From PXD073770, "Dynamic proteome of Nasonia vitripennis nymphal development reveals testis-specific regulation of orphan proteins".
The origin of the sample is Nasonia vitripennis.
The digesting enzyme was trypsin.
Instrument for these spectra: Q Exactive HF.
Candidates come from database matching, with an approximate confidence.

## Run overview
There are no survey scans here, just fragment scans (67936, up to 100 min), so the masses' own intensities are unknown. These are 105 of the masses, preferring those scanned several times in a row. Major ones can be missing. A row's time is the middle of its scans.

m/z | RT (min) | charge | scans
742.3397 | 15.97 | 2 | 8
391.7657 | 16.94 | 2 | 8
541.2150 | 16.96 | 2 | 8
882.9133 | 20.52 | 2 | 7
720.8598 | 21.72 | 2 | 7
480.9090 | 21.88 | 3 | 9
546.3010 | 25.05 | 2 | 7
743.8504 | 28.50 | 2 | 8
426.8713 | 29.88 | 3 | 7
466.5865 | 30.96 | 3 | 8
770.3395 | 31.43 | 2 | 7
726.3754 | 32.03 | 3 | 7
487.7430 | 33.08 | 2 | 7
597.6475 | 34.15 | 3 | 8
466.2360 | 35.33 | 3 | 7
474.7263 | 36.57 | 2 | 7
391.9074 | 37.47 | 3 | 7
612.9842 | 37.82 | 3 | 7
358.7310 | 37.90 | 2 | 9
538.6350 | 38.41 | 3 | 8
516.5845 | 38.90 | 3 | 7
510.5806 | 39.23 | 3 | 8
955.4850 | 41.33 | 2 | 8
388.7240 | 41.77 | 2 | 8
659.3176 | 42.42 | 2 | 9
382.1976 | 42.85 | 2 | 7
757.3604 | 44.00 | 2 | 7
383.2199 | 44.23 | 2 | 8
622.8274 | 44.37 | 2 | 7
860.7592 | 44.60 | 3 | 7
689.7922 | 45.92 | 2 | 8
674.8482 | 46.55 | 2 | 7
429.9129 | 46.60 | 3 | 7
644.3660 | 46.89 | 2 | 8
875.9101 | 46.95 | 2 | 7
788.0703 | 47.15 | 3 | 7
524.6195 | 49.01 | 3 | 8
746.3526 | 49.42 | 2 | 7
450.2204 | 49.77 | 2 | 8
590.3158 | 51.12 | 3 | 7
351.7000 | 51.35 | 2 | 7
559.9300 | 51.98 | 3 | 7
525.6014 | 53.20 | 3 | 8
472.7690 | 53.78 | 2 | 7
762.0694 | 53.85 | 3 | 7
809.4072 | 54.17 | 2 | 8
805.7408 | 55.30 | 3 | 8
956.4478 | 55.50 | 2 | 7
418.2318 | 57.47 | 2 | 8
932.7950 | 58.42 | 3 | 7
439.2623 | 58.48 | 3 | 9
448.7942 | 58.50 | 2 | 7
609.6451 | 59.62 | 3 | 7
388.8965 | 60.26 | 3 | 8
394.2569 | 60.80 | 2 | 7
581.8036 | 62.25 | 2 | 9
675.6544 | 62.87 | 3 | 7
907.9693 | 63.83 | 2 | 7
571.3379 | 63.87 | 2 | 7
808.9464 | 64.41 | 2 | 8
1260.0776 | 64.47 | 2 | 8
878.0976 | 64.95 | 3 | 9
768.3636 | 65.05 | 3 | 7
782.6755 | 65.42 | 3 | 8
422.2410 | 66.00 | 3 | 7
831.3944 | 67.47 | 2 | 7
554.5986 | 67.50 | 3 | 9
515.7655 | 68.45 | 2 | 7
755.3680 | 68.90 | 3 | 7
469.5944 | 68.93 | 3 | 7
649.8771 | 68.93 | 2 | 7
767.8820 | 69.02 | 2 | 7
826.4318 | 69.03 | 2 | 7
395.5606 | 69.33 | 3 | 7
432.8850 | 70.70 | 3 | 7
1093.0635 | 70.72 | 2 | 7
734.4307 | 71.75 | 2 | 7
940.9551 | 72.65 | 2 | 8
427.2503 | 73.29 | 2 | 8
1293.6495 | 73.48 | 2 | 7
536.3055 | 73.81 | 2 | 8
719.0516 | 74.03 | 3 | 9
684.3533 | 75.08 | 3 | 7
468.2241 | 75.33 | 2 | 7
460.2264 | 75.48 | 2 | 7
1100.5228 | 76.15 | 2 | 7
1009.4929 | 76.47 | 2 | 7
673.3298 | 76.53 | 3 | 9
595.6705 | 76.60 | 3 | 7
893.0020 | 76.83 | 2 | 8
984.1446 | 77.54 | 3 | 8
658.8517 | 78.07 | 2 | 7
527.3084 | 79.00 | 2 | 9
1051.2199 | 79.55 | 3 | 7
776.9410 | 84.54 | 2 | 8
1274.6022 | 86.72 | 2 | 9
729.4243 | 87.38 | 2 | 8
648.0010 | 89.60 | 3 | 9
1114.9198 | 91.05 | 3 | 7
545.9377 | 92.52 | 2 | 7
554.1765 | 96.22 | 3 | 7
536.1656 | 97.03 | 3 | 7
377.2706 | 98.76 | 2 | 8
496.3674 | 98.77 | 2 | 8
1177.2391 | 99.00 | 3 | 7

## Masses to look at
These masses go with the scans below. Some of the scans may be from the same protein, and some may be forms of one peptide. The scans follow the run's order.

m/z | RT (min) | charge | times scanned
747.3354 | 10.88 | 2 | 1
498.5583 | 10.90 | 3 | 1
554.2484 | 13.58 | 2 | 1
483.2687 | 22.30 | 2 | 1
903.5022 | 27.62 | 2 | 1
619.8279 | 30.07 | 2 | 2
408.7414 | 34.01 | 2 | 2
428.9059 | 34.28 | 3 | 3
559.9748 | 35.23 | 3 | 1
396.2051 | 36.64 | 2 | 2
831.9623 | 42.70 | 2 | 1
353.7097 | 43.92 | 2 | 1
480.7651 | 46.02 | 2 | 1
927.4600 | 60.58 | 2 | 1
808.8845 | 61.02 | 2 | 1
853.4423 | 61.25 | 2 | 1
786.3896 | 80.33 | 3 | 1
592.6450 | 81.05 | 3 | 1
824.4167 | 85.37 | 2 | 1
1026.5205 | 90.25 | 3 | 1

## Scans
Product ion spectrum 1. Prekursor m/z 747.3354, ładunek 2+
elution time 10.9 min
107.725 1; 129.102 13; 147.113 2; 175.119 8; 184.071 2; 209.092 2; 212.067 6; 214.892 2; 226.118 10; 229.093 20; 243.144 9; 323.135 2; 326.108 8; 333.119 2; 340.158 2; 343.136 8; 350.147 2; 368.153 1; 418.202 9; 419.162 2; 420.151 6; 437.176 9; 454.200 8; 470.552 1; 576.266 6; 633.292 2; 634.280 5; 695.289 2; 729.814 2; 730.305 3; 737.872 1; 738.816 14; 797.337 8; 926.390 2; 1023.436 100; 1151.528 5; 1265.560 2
Candidate: NNNKPEYTDNER
Estimated probability: 0.99
Protein: Acyl-coenzyme A oxidase (A0A7M7H713)
Matched peaks: y8 1023.436, b2 229.093, p-17^2 738.816, y3 418.202, int NK 243.144, y1 175.119, b3 343.136, y6 797.337, b4-17 454.200, b3-17 326.108, b2-17 212.067, y9^2 576.266, y9 1151.528, y5 634.280, y10^2 633.292, y10 1265.560, y7 926.390, b6-18^2 340.158

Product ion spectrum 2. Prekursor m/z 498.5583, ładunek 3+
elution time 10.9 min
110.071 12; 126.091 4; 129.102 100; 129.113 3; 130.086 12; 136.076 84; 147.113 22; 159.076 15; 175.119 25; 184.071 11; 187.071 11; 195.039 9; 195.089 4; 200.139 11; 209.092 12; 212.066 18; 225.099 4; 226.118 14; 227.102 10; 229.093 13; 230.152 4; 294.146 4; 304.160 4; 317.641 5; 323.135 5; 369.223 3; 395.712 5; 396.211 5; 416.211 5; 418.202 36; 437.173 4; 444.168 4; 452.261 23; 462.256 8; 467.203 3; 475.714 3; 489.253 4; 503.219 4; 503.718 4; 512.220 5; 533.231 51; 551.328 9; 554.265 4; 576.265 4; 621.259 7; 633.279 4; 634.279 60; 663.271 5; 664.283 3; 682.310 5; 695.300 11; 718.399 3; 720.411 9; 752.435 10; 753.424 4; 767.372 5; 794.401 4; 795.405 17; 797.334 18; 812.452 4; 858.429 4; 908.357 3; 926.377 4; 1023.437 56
The same neutral mass as scan 1, at another charge and at about the same time. The peaks in common include scan 1's y1, y3, y5, y6, y7, y8, y9^2 and y10^2.
Candidate: NNNKPEYTDNER
Estimated probability: 0.99
Protein: Acyl-coenzyme A oxidase (A0A7M7H713)
Matched peaks: imm. Y 136.076, y5 634.279, y8 1023.437, y4 533.231, y3 418.202, y1 175.119, y6 797.334, b2-17 212.066, b2 229.093, int PE-18 209.092, int PE 227.102, y5^2 317.641, y8^2 512.220, y8-17^2 503.718, y9^2 576.265, y10^2 633.279, y8-18^2 503.219, y7 926.377, y2 304.160, y7-18 908.357, imm. R 129.113

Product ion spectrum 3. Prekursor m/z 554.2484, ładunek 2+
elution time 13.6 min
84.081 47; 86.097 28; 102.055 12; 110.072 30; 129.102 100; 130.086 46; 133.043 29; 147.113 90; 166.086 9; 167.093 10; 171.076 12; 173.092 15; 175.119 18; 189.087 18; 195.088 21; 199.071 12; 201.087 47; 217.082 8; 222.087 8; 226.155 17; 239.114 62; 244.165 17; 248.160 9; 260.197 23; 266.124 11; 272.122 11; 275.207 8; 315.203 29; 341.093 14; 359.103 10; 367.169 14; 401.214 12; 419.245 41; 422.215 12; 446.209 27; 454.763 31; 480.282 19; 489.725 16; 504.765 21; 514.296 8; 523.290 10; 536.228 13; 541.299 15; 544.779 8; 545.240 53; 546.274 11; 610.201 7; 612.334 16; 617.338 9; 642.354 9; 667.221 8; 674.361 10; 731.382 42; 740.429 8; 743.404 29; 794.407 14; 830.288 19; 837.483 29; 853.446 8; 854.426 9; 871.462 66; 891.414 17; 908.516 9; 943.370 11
Candidate: ESC[Carbamidomethyl]GGHGYLK
Estimated probability: 0.99
Protein: Acyl-coenzyme A oxidase (A0A7M7H713)
Matched peaks: y1-18 129.102, y1 147.113, p-18^2 545.240, imm. K-17 84.081, y1-17 130.086, y7 731.382, imm. H 110.072, imm. C(cam) 133.043, imm. L/I 86.097, y8^2 446.209, y2 260.197, y4 480.282, b8-18 830.288, a2 189.087, y8 891.414, y9^2 489.725, b2-18 199.071, a1 102.055, b9-18 943.370, b3-18 359.103, y6 674.361, y5 617.338, b7-18 667.221, b2 217.082, b6-18 610.201
Likely co-fragmented peptide: AEAPKAPEPAK, 2+, precursor 554.80. Ions: b2 201.087, b3 272.122, y3 315.203, y5 541.299, y6 612.334, y7 740.429, b8 794.407, y8 837.483, y9 908.516

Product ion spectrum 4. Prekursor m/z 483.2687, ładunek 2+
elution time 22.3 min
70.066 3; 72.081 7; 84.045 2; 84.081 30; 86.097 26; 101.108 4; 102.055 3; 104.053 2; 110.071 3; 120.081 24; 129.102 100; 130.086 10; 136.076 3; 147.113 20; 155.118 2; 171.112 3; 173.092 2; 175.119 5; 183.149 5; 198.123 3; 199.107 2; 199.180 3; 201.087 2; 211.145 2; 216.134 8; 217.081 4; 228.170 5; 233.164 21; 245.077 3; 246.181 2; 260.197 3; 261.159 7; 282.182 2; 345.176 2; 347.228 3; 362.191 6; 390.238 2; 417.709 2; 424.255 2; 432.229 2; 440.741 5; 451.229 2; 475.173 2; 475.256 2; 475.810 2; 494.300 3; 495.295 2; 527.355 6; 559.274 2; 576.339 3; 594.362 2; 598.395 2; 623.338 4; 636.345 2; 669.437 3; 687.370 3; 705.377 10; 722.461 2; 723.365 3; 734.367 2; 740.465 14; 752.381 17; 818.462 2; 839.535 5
Candidate: FLESVKDK
Estimated probability: 0.99
Protein: Cytochrome c oxidase subunit 5A, mitochondrial (100114682, A0A7M6W8F7)
Matched peaks: y1-18 129.102, imm. K-17 84.081, imm. L/I 86.097, imm. F 120.081, a2 233.164, y1 147.113, y6 705.377, y1-17 130.086, imm. V 72.081, b2 261.159, imm. K 101.108, imm. E 102.055, y5 576.339, b6-17 687.370, imm. E-18 84.045, y3 390.238, y7 818.462

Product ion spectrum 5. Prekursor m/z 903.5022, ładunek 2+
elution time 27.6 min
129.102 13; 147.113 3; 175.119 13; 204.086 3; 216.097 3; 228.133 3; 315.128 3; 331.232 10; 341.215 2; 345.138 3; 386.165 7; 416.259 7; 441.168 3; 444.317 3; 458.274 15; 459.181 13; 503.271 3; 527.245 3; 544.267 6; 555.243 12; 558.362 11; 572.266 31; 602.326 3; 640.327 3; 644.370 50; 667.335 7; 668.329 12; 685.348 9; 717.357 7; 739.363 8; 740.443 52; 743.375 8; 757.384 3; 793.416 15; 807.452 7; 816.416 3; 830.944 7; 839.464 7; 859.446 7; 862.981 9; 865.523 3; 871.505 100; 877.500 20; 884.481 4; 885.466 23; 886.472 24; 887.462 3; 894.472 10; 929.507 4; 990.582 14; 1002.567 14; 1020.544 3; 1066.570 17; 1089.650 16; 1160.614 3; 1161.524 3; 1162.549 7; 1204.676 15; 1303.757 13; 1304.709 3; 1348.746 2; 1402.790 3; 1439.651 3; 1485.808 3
Candidate: KQM[Oxidation]VVDVLHPGKPSVR
Estimated probability: 0.99
Protein: 40S ribosomal protein S24 (100122507, A0A7M7G9D2)
Matched peaks: p-64^2 871.505, y7 740.443, y8 877.500, b9 1066.570, y10 1089.650, y4 458.274, y11 1204.676, y9 990.582, b9-64 1002.567, y12 1303.757, y1 175.119, y15^2 839.464, b15-18^2 807.452, b6 717.357, y15-17^2 830.944, b8 929.507, b5 602.326, b4 503.271, y13 1402.790, b7 816.416, b12 1348.746

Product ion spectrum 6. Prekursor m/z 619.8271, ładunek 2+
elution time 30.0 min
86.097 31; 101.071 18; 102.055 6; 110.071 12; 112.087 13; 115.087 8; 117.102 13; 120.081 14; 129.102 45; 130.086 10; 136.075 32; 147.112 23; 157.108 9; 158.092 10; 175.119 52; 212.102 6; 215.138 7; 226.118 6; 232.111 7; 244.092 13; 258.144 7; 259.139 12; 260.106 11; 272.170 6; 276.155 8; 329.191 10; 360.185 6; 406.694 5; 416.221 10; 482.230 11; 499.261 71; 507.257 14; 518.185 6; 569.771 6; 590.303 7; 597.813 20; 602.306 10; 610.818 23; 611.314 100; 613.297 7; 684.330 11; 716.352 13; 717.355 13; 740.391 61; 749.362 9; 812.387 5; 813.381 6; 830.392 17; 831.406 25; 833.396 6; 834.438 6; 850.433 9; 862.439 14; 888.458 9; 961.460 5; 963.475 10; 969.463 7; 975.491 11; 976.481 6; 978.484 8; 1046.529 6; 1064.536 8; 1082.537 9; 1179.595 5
Candidate: RLNDYSLTTR
Estimated probability: 0.99
Protein: Cytochrome c oxidase subunit 5A, mitochondrial (100114682, A0A7M6W8F7)
Matched peaks: p-17^2 611.314, b4 499.261, y6 740.391, y1 175.119, imm. Y 136.075, imm. L/I 86.097, p-18^2 610.818, b7 862.439, imm. R-17 112.087, y2-17 259.139, b4-17 482.230, y1-17 158.092, y1-18 157.108, y9 1082.537, b6 749.362, b9 1064.536, y8 969.463, int LT 215.138, b9-18 1046.529, y3-17 360.185
Likely co-fragmented peptide: GGGKPESAQASGPNISC[Carbamidomethyl]LK, 3+, precursor 619.98. Ions: y1 147.112, y4 507.257, b7 613.297, b8 684.330, b9 812.387, y8 888.458, y9 975.491

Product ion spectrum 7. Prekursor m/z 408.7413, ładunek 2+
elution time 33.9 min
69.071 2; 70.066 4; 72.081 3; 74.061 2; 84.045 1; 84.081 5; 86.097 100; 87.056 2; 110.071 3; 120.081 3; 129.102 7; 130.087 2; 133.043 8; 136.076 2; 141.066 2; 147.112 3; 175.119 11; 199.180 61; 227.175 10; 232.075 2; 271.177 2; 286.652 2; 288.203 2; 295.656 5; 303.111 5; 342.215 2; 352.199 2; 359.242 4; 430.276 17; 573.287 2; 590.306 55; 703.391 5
Candidate: IIC[Carbamidomethyl]AALR
Estimated probability: 0.99
Protein: Cytochrome c oxidase subunit 5A, mitochondrial (100114682, A0A7M6W8F7)
Matched peaks: imm. L/I 86.097, a2 199.180, y5 590.306, y4 430.276, y1 175.119, b2 227.175, imm. C(cam) 133.043, y6 703.391, int C[Carbamidomethyl]AA 303.111, y5^2 295.656, y3 359.242, y2 288.203, y6^2 352.199, y2-17 271.177, y3-17 342.215, int C[Carbamidomethyl]A 232.075

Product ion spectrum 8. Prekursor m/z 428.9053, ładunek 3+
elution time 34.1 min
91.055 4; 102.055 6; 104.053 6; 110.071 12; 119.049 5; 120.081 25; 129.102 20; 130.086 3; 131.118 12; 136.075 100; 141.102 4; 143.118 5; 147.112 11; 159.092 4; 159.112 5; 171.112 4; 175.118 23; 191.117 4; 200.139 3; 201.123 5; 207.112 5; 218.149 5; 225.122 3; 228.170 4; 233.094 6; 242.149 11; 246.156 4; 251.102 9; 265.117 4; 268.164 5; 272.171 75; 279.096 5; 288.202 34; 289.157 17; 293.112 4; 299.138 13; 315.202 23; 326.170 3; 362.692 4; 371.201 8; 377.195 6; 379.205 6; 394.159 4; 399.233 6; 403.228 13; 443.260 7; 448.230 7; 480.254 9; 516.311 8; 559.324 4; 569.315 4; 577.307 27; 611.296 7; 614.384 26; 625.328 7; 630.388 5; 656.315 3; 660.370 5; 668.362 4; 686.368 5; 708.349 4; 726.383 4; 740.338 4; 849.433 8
Candidate: IREPETMLPAK
Estimated probability: 0.99
Protein: Acyl-coenzyme A oxidase (A0A7M7H713)
Matched peaks: y10-18^2 577.307, y3 315.202, y1-18 129.102, y1 147.112, b5 625.328, b3 399.233, imm. E 102.055, imm. M 104.053, y6 660.370, y2 218.149, y2-17 201.123, y5 559.324, b3-18^2 191.117, y1-17 130.086, y2-18 200.139

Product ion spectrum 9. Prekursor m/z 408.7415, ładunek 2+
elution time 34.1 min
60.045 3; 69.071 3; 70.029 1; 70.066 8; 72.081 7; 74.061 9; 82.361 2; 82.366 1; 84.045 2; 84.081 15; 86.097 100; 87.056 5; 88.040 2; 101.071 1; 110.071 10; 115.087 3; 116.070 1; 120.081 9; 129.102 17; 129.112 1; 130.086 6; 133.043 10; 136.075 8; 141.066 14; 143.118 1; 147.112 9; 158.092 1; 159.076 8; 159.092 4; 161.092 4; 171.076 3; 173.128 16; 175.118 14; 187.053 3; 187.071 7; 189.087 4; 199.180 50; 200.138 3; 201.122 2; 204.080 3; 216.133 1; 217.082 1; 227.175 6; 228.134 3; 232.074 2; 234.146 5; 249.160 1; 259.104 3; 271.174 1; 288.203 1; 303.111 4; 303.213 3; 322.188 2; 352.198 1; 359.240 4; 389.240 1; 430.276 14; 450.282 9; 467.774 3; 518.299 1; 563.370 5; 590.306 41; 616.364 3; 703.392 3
The same precursor as scan 7 and at about the same time. Recurring here: that scan's b2, y1, y2, y3, y4, y5, y6 and y6^2.
Candidate: IIC[Carbamidomethyl]AALR
Estimated probability: 0.99
Protein: Cytochrome c oxidase subunit 5A, mitochondrial (100114682, A0A7M6W8F7)
Matched peaks: imm. L/I 86.097, a2 199.180, y5 590.306, y1 175.118, y4 430.276, imm. C(cam) 133.043, b2 227.175, y3 359.240, int C[Carbamidomethyl]AA 303.111, int C[Carbamidomethyl]A-28 204.080, y6 703.392, int C[Carbamidomethyl]A 232.074, y2 288.203, y6^2 352.198, imm. R 129.112, y1-17 158.092, y2-17 271.174

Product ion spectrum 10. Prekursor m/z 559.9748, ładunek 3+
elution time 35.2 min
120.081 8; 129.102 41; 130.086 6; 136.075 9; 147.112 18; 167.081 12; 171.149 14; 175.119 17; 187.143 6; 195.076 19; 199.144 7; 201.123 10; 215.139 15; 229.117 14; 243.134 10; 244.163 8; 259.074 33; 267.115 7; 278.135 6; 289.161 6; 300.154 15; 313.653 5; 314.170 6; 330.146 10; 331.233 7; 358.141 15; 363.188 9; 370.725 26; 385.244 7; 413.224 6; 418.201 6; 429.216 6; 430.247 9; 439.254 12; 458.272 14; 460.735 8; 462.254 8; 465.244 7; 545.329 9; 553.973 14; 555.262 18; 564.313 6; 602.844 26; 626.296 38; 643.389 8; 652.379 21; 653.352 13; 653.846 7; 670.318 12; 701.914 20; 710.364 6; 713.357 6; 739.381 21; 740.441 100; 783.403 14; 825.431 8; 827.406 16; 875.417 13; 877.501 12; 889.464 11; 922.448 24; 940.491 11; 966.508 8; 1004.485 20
Compared with scan 5, this peptide measures about 128.09 Da lighter. The peaks in common include scan 5's y1, y4, y7 and y8.
Candidate: QM[Oxidation]VVDVLHPGKPSVR
Estimated probability: 0.99
Protein: 40S ribosomal protein S24 (100122507, A0A7M7G9D2)
Matched peaks: y7 740.441, b2-17 259.074, y7^2 370.725, y11^2 602.844, y12^2 652.379, y13^2 701.914, y1 175.119, b3-17 358.141, b7-18 783.403, int VV-28 171.149, y4 458.272, p-18^3 553.973, y8 877.501, b6-18 670.318, y8^2 439.254, y8-18^2 430.247, y10^2 545.329, y6 643.389, b8-18^2 460.735, int DVLH 465.244, int VV 199.144, int VVD 314.170
Likely co-fragmented peptide: KMNPEINIIAHENR, 3+, precursor 560.29. Ions: y2 289.161, y4 555.262, y5 626.296, y6 739.381, b7 827.406, b8 940.491, y8 966.508

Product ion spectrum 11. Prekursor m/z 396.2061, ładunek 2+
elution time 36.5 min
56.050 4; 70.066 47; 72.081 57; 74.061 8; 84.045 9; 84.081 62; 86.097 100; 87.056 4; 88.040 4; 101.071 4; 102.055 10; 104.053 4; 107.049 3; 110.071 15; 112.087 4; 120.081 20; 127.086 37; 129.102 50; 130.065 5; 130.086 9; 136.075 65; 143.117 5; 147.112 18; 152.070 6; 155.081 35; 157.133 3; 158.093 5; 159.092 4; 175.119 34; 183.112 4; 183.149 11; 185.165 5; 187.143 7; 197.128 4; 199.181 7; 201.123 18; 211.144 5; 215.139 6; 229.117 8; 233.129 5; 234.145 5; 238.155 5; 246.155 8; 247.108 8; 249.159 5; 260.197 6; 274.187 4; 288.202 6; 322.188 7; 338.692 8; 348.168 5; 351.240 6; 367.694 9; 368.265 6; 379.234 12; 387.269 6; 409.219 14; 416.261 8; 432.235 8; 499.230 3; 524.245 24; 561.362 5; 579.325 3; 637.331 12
Candidate: GPLDAYR
Estimated probability: 0.99
Protein: Acyl-coenzyme A oxidase (A0A7M7H713)
Matched peaks: imm. L/I 86.097, imm. Y 136.075, imm. P 70.066, a2 127.086, b2 155.081, y1 175.119, y4 524.245, int LD-28 201.123, y3 409.219, y5 637.331, int PL-28 183.149, y6^2 367.694, int LD 229.117, y1-17 158.093, int PL 211.144, imm. D 88.040, imm. R-17 112.087

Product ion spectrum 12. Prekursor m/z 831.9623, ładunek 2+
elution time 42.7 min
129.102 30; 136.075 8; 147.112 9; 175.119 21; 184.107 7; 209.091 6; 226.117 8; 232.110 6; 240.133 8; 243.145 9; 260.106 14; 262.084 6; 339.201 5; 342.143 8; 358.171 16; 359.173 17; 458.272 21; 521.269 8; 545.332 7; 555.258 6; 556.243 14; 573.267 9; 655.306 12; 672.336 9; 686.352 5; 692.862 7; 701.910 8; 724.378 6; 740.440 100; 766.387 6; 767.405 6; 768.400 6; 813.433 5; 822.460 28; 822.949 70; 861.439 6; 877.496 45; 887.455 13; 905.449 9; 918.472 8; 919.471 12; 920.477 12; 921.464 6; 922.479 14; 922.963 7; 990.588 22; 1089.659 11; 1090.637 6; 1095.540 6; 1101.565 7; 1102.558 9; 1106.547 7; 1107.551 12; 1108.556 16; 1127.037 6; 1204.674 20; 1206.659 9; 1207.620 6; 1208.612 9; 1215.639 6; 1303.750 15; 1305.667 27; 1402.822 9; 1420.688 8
Candidate: QMVVDVLHPGKPSVR picked at isotope +1
Estimated probability: 0.99
Protein: 40S ribosomal protein S24 (100122507, A0A7M7G9D2)
Matched peaks: y7 740.440, p-17^2 822.949, y8 877.496, p-18^2 822.460, y9 990.588, y4 458.272, y1 175.119, b3 359.173, y12 1303.750, b8 922.479, b2 260.106, b5-17 556.243, b6-17 655.306, y10 1089.659, b8-17 905.449, y13 1402.822, b5 573.267, b6 672.336, y13^2 701.910, b3-17 342.143, y10^2 545.332, b7-17 768.400, b5-18 555.258, b7-18 767.405, a2 232.110, b13-17^2 686.352

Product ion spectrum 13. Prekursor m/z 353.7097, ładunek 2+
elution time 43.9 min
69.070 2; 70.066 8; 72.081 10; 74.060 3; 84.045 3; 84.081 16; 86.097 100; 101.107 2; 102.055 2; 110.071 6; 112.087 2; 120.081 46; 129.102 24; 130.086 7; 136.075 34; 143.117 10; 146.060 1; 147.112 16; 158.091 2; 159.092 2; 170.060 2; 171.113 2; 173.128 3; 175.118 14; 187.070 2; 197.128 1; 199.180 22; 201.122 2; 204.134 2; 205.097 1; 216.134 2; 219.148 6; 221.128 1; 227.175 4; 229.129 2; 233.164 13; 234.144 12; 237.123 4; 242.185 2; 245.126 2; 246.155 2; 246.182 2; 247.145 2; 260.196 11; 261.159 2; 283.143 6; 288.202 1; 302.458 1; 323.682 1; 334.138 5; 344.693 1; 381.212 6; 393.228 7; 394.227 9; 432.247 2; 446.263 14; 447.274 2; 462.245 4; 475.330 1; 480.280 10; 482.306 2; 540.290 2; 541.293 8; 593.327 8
Candidate: no peptide assigned

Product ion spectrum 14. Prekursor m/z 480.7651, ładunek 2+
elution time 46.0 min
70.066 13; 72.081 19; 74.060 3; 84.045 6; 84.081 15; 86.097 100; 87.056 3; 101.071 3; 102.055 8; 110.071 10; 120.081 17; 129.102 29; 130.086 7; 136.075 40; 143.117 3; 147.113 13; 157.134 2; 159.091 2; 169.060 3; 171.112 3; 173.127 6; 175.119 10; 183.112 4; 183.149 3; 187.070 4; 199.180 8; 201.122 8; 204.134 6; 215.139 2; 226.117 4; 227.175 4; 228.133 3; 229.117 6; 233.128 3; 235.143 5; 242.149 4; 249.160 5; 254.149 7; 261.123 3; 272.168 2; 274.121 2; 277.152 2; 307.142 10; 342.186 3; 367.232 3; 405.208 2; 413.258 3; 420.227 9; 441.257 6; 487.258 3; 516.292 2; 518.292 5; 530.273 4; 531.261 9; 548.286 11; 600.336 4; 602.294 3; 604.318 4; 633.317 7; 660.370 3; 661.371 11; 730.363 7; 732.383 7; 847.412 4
Candidate: EGIIQLC[Carbamidomethyl]K
Estimated probability: 0.99
Protein: Acyl-coenzyme A oxidase (A0A7M7H713)
Matched peaks: imm. L/I 86.097, y1-18 129.102, imm. K-17 84.081, y1 147.113, y5 661.371, y4 548.286, y2 307.142, y3 420.227, y4-17 531.261, a1 102.055, y1-17 130.086, imm. E-18 84.045, y4-18 530.273, b2 187.070, b2-18 169.060, imm. Q 101.071
Likely co-fragmented peptide: LDVDLTER, 2+, precursor 480.75. Ions: y1 175.119, b2 229.117, y3 405.208, y4 518.292, y5 633.317, y6 732.383, y7 847.412

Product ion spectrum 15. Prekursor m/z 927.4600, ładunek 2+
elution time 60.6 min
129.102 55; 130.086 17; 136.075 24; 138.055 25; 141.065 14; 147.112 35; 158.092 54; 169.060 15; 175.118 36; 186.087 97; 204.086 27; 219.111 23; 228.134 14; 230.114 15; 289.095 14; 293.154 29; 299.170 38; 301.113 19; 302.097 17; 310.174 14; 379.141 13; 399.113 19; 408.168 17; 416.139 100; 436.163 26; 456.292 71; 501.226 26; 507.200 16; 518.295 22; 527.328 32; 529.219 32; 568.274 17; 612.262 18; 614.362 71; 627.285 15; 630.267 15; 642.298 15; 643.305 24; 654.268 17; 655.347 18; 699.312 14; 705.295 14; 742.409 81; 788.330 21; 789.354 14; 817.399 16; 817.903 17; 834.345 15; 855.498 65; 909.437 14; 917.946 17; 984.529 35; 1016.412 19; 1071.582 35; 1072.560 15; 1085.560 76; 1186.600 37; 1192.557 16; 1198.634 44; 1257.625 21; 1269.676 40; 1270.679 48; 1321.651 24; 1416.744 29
Candidate: FAGC[Carbamidomethyl]FALTEISHGTNVK picked at isotope +2
Estimated probability: 0.99
Protein: Acyl-coenzyme A oxidase (A0A7M7H713)
Matched peaks: y10 1085.560, y1-18 129.102, y12 isotope 1270.679, y11 1198.634, y12 1269.676, y1 147.112, y13 1416.744, b4 436.163, b2 219.111, y5 518.295, y6 655.347, p-17^2 917.946, y15^2 isotope 817.903, b6 654.268, a4 408.168, y1-17 130.086, y15^2 817.399, int AGC[Carbamidomethyl] 289.095, int C[Carbamidomethyl]FA 379.141

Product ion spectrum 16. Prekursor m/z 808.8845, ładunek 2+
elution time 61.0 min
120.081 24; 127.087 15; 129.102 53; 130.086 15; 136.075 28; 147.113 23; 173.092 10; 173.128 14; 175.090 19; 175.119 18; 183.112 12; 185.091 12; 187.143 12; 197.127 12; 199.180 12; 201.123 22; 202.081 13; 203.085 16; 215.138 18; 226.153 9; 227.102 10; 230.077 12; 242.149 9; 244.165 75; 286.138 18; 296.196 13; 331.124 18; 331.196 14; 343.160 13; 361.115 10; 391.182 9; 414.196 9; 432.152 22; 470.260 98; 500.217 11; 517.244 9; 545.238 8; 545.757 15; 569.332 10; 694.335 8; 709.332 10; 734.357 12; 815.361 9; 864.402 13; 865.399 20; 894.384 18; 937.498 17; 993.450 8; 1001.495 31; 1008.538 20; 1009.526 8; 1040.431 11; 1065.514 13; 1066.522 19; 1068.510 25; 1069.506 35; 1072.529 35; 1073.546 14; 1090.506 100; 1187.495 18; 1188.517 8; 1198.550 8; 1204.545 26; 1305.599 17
Candidate: AMNDLAGM[Oxidation]DLVPEPK
Estimated probability: 0.99
Protein: Cytochrome c oxidase subunit 5A, mitochondrial (100114682, A0A7M6W8F7)
Matched peaks: y4 470.260, y2 244.165, y1-18 129.102, y10 1072.529, y9 1001.495, y1 147.113, b4 432.152, y10-64 1008.538, a2 175.090, y9-64 937.498, b2 203.085, y1-17 130.086, int NDL 343.160, y5 569.332, int MND 361.115, y2-18 226.153, a5 517.244, int LAG 242.149, int NDLA 414.196, b5 545.238

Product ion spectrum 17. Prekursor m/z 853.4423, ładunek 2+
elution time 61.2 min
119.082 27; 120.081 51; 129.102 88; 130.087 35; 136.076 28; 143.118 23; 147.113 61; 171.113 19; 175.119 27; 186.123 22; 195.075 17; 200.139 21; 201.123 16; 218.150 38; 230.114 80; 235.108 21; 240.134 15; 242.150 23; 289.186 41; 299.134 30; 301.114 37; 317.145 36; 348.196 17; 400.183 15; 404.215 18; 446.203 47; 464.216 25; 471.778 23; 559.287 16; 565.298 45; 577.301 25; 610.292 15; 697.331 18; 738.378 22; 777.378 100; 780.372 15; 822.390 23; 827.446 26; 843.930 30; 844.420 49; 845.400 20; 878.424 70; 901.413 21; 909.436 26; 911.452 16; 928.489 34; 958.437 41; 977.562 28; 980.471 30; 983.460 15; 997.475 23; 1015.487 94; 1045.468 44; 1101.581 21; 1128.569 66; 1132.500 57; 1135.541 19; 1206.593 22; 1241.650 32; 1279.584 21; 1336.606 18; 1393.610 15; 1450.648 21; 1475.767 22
Candidate: TQSFILHTPDFEAAK picked at isotope +1
Estimated probability: 0.99
Protein: Acyl-coenzyme A oxidase (A0A7M7H713)
Matched peaks: y7 777.378, y9 1015.487, y1-18 129.102, b2 230.114, y8 878.424, y10 1128.569, y1 147.113, imm. F 120.081, p-17^2 844.420, b4-18 446.203, y5 565.298, y3 289.186, y2 218.150, b3 317.145, y1-17 130.087, b8 928.489, y11 1241.650, p-18^2 843.930, b3-18 299.134, b7 827.446, b5 577.301, b4 464.216, y9-18 997.475, y13 1475.767, y13^2 738.378, y2-18 200.139, int SF 235.108, b5-18 559.287, b8-17 911.452, y2-17 201.123

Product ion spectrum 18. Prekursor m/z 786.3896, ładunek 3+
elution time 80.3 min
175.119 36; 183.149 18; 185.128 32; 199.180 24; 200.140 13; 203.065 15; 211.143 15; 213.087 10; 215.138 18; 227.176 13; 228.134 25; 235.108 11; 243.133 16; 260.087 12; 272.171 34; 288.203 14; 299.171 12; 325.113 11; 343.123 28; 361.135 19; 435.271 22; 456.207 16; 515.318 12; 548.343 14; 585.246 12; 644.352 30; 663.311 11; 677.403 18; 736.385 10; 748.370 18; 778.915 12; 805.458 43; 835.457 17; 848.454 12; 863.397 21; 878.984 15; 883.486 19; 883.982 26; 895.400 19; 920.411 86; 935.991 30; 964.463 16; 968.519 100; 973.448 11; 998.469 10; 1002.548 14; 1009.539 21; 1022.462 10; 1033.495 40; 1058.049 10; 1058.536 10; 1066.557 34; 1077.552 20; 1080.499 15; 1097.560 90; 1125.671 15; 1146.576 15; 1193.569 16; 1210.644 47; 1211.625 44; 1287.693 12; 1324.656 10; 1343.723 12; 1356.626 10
Candidate: KDFSGQYQGSLLLGDMEEIAR
Estimated probability: 0.90
Matched peaks: y8 920.411, y9 1033.495, y1 175.119, y7 863.397, y6 748.370, b11-18 1193.569, y10 1146.576, b6 663.311, b12 1324.656

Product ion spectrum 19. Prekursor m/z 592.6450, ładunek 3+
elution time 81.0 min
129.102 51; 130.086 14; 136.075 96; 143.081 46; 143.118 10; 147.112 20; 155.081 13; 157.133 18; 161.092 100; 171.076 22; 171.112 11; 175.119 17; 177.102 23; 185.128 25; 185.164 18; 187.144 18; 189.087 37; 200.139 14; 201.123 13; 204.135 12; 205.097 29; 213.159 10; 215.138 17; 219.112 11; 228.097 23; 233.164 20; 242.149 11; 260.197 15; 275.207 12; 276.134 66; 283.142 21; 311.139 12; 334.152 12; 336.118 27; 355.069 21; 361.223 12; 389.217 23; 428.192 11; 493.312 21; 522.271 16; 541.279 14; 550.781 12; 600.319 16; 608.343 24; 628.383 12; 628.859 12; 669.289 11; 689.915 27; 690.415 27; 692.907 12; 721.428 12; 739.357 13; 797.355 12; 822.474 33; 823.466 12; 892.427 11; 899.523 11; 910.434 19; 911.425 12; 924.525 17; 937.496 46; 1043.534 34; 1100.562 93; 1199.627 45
Candidate: STGFALVYDTLDFAKK
Estimated probability: 0.99
Protein: 40S ribosomal protein S24 (100122507, A0A7M7G9D2)
Matched peaks: a2 161.092, imm. Y 136.075, y9 1100.562, int GFA 276.134, y1-18 129.102, y8 937.496, y10 1199.627, b2 189.087, y7 822.474, int GF 205.097, int AL 185.128, y5 608.343, int GF-28 177.102, b3-18 228.097, int GFAL 389.217, b2-18 171.076, y4 493.312, y1 147.112, int TL-28 187.144, int AL-28 157.133, int LV-28 185.164, int TL 215.138, y10^2 600.319, y1-17 130.086, int AK 200.139, y6 721.428, y2 275.207, y9^2 550.781, int FA 219.112, int LV 213.159

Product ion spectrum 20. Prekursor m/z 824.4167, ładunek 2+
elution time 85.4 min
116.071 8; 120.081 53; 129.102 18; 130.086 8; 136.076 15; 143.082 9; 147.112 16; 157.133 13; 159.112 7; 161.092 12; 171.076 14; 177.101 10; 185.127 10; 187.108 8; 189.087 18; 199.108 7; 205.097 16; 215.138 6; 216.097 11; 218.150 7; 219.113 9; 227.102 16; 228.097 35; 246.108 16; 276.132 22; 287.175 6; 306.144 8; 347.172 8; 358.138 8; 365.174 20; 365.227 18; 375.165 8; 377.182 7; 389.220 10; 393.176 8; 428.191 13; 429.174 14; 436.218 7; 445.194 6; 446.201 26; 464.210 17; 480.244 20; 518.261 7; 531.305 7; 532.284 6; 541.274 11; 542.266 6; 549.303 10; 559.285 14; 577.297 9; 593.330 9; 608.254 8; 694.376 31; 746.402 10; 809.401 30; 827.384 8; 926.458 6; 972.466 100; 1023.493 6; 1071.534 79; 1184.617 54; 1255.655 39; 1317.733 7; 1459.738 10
Compared with scan 19, the neutral mass is about 128.09 Da lighter. Recurring here: scan 19's b2 and y1. Shifted by that mass: scan 19's y5 to 480.244 (y4 here), y6 to 593.330 (y5 here), y7 to 694.376 (y6 here), y8 to 809.401 (y7 here), y9 to 972.466 (y8 here).
Candidate: STGFALVYDTLDFAK
Estimated probability: 0.99
Protein: 40S ribosomal protein S24 (100122507, A0A7M7G9D2)
Matched peaks: y8 972.466, y9 1071.534, y10 1184.617, imm. F 120.081, y11 1255.655, b3-18 228.097, y6 694.376, y7 809.401, b5-18 446.201, int GFA 276.132, y4 480.244, b2 189.087, y1-18 129.102, b5 464.210, y1 147.112, int GF 205.097, b3 246.108, imm. Y 136.076, b6-18 559.285, b2-18 171.076, int AL-28 157.133, a2 161.092, int GF-28 177.101, int GFAL 389.220, int AL 185.127, y13 1459.738, a6 549.303, b6 577.297, int FA 219.113, y5 593.330, int TGF 306.144, b4-18 375.165, b4 393.176, y1-17 130.086, y2 218.150, a5 436.218, int TGFA 377.182, int DTLD 445.194, int TL 215.138

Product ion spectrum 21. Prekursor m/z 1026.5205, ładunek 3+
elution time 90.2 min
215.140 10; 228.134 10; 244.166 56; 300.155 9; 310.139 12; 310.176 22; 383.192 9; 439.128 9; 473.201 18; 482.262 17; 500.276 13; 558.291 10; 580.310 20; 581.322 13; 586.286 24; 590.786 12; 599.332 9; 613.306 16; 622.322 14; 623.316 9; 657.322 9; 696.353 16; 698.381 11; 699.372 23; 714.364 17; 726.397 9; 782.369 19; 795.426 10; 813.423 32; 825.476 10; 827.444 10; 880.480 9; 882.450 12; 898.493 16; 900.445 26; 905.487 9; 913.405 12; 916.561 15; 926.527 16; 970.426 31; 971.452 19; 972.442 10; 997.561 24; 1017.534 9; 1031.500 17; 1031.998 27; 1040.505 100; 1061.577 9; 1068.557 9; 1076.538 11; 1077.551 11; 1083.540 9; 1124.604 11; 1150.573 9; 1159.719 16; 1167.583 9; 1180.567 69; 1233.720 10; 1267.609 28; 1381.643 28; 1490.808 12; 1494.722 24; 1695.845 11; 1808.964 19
Candidate: EAVSLVDVLAPPDYILNSPLGMSDGNVYK picked at isotope +1
Estimated probability: 0.99
Protein: Acyl-coenzyme A oxidase (A0A7M7H713)
Matched peaks: y19^2 1040.505, y11 1180.567, b8 813.423, y9 970.426, y13 1381.643, y12 1267.609, y19-17^2 1031.998, y14 1494.722, int PPDYI 586.286, b10 997.561, int PPDYIL 699.372, y2 310.176, y5 580.310, y7 782.369, int PPDY 473.201, b5-18 482.262, b7 714.364, y19-18^2 1031.500, b7-18 696.353, b9 926.527, b6-18 581.322, b5 500.276, y11^2 590.786, int PPD 310.139, y8 913.405, int LN 228.134, b8-18 795.426, b3 300.155, b6 599.332

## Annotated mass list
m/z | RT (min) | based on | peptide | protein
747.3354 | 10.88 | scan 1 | NNNKPEYTDNER | Acyl-coenzyme A oxidase (A0A7M7H713)
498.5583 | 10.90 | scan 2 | NNNKPEYTDNER | Acyl-coenzyme A oxidase (A0A7M7H713)
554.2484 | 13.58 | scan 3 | ESC[Carbamidomethyl]GGHGYLK | Acyl-coenzyme A oxidase (A0A7M7H713)
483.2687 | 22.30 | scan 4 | FLESVKDK | Cytochrome c oxidase subunit 5A, mitochondrial (A0A7M6W8F7)
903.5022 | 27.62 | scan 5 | KQM[Oxidation]VVDVLHPGKPSVR | 40S ribosomal protein S24 (A0A7M7G9D2)
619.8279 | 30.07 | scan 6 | RLNDYSLTTR | Cytochrome c oxidase subunit 5A, mitochondrial (A0A7M6W8F7)
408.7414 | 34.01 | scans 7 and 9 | IIC[Carbamidomethyl]AALR | Cytochrome c oxidase subunit 5A, mitochondrial (A0A7M6W8F7)
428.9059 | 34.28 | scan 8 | IREPETMLPAK | Acyl-coenzyme A oxidase (A0A7M7H713)
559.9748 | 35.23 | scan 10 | QM[Oxidation]VVDVLHPGKPSVR | 40S ribosomal protein S24 (A0A7M7G9D2)
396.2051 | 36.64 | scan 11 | GPLDAYR | Acyl-coenzyme A oxidase (A0A7M7H713)
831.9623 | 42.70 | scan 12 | QMVVDVLHPGKPSVR picked at isotope +1 | 40S ribosomal protein S24 (A0A7M7G9D2)
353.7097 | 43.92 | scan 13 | unknown | -
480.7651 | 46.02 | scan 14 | EGIIQLC[Carbamidomethyl]K | Acyl-coenzyme A oxidase (A0A7M7H713)
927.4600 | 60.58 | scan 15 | FAGC[Carbamidomethyl]FALTEISHGTNVK picked at isotope +2 | Acyl-coenzyme A oxidase (A0A7M7H713)
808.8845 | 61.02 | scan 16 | AMNDLAGM[Oxidation]DLVPEPK | Cytochrome c oxidase subunit 5A, mitochondrial (A0A7M6W8F7)
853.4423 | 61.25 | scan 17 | TQSFILHTPDFEAAK picked at isotope +1 | Acyl-coenzyme A oxidase (A0A7M7H713)
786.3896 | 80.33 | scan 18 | KDFSGQYQGSLLLGDMEEIAR | -
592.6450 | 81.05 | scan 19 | STGFALVYDTLDFAKK | 40S ribosomal protein S24 (A0A7M7G9D2)
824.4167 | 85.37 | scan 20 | STGFALVYDTLDFAK | 40S ribosomal protein S24 (A0A7M7G9D2)
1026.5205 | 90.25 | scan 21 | EAVSLVDVLAPPDYILNSPLGMSDGNVYK picked at isotope +1 | Acyl-coenzyme A oxidase (A0A7M7H713)

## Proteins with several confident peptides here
- Scans 1, 2, 3, 8, 11, 14, 15, 17 and 21: 8 peptides of Acyl-coenzyme A oxidase (A0A7M7H713). These scans cover residues 28-34, 152-168, 180-194, 230-240, 424-433, 573-584, 624-631 and 636-664 of its 691 residues.
- Scans 4, 6, 7, 9 and 16: 4 peptides of Cytochrome c oxidase subunit 5A, mitochondrial (100114682, A0A7M6W8F7). These scans cover residues 62-83 and 87-104 of its 151 residues.
- Scans 5, 10, 12, 19 and 20: 4 peptides of 40S ribosomal protein S24 (100122507, A0A7M7G9D2). These scans cover residues 20-35 and 68-83 of its 133 residues.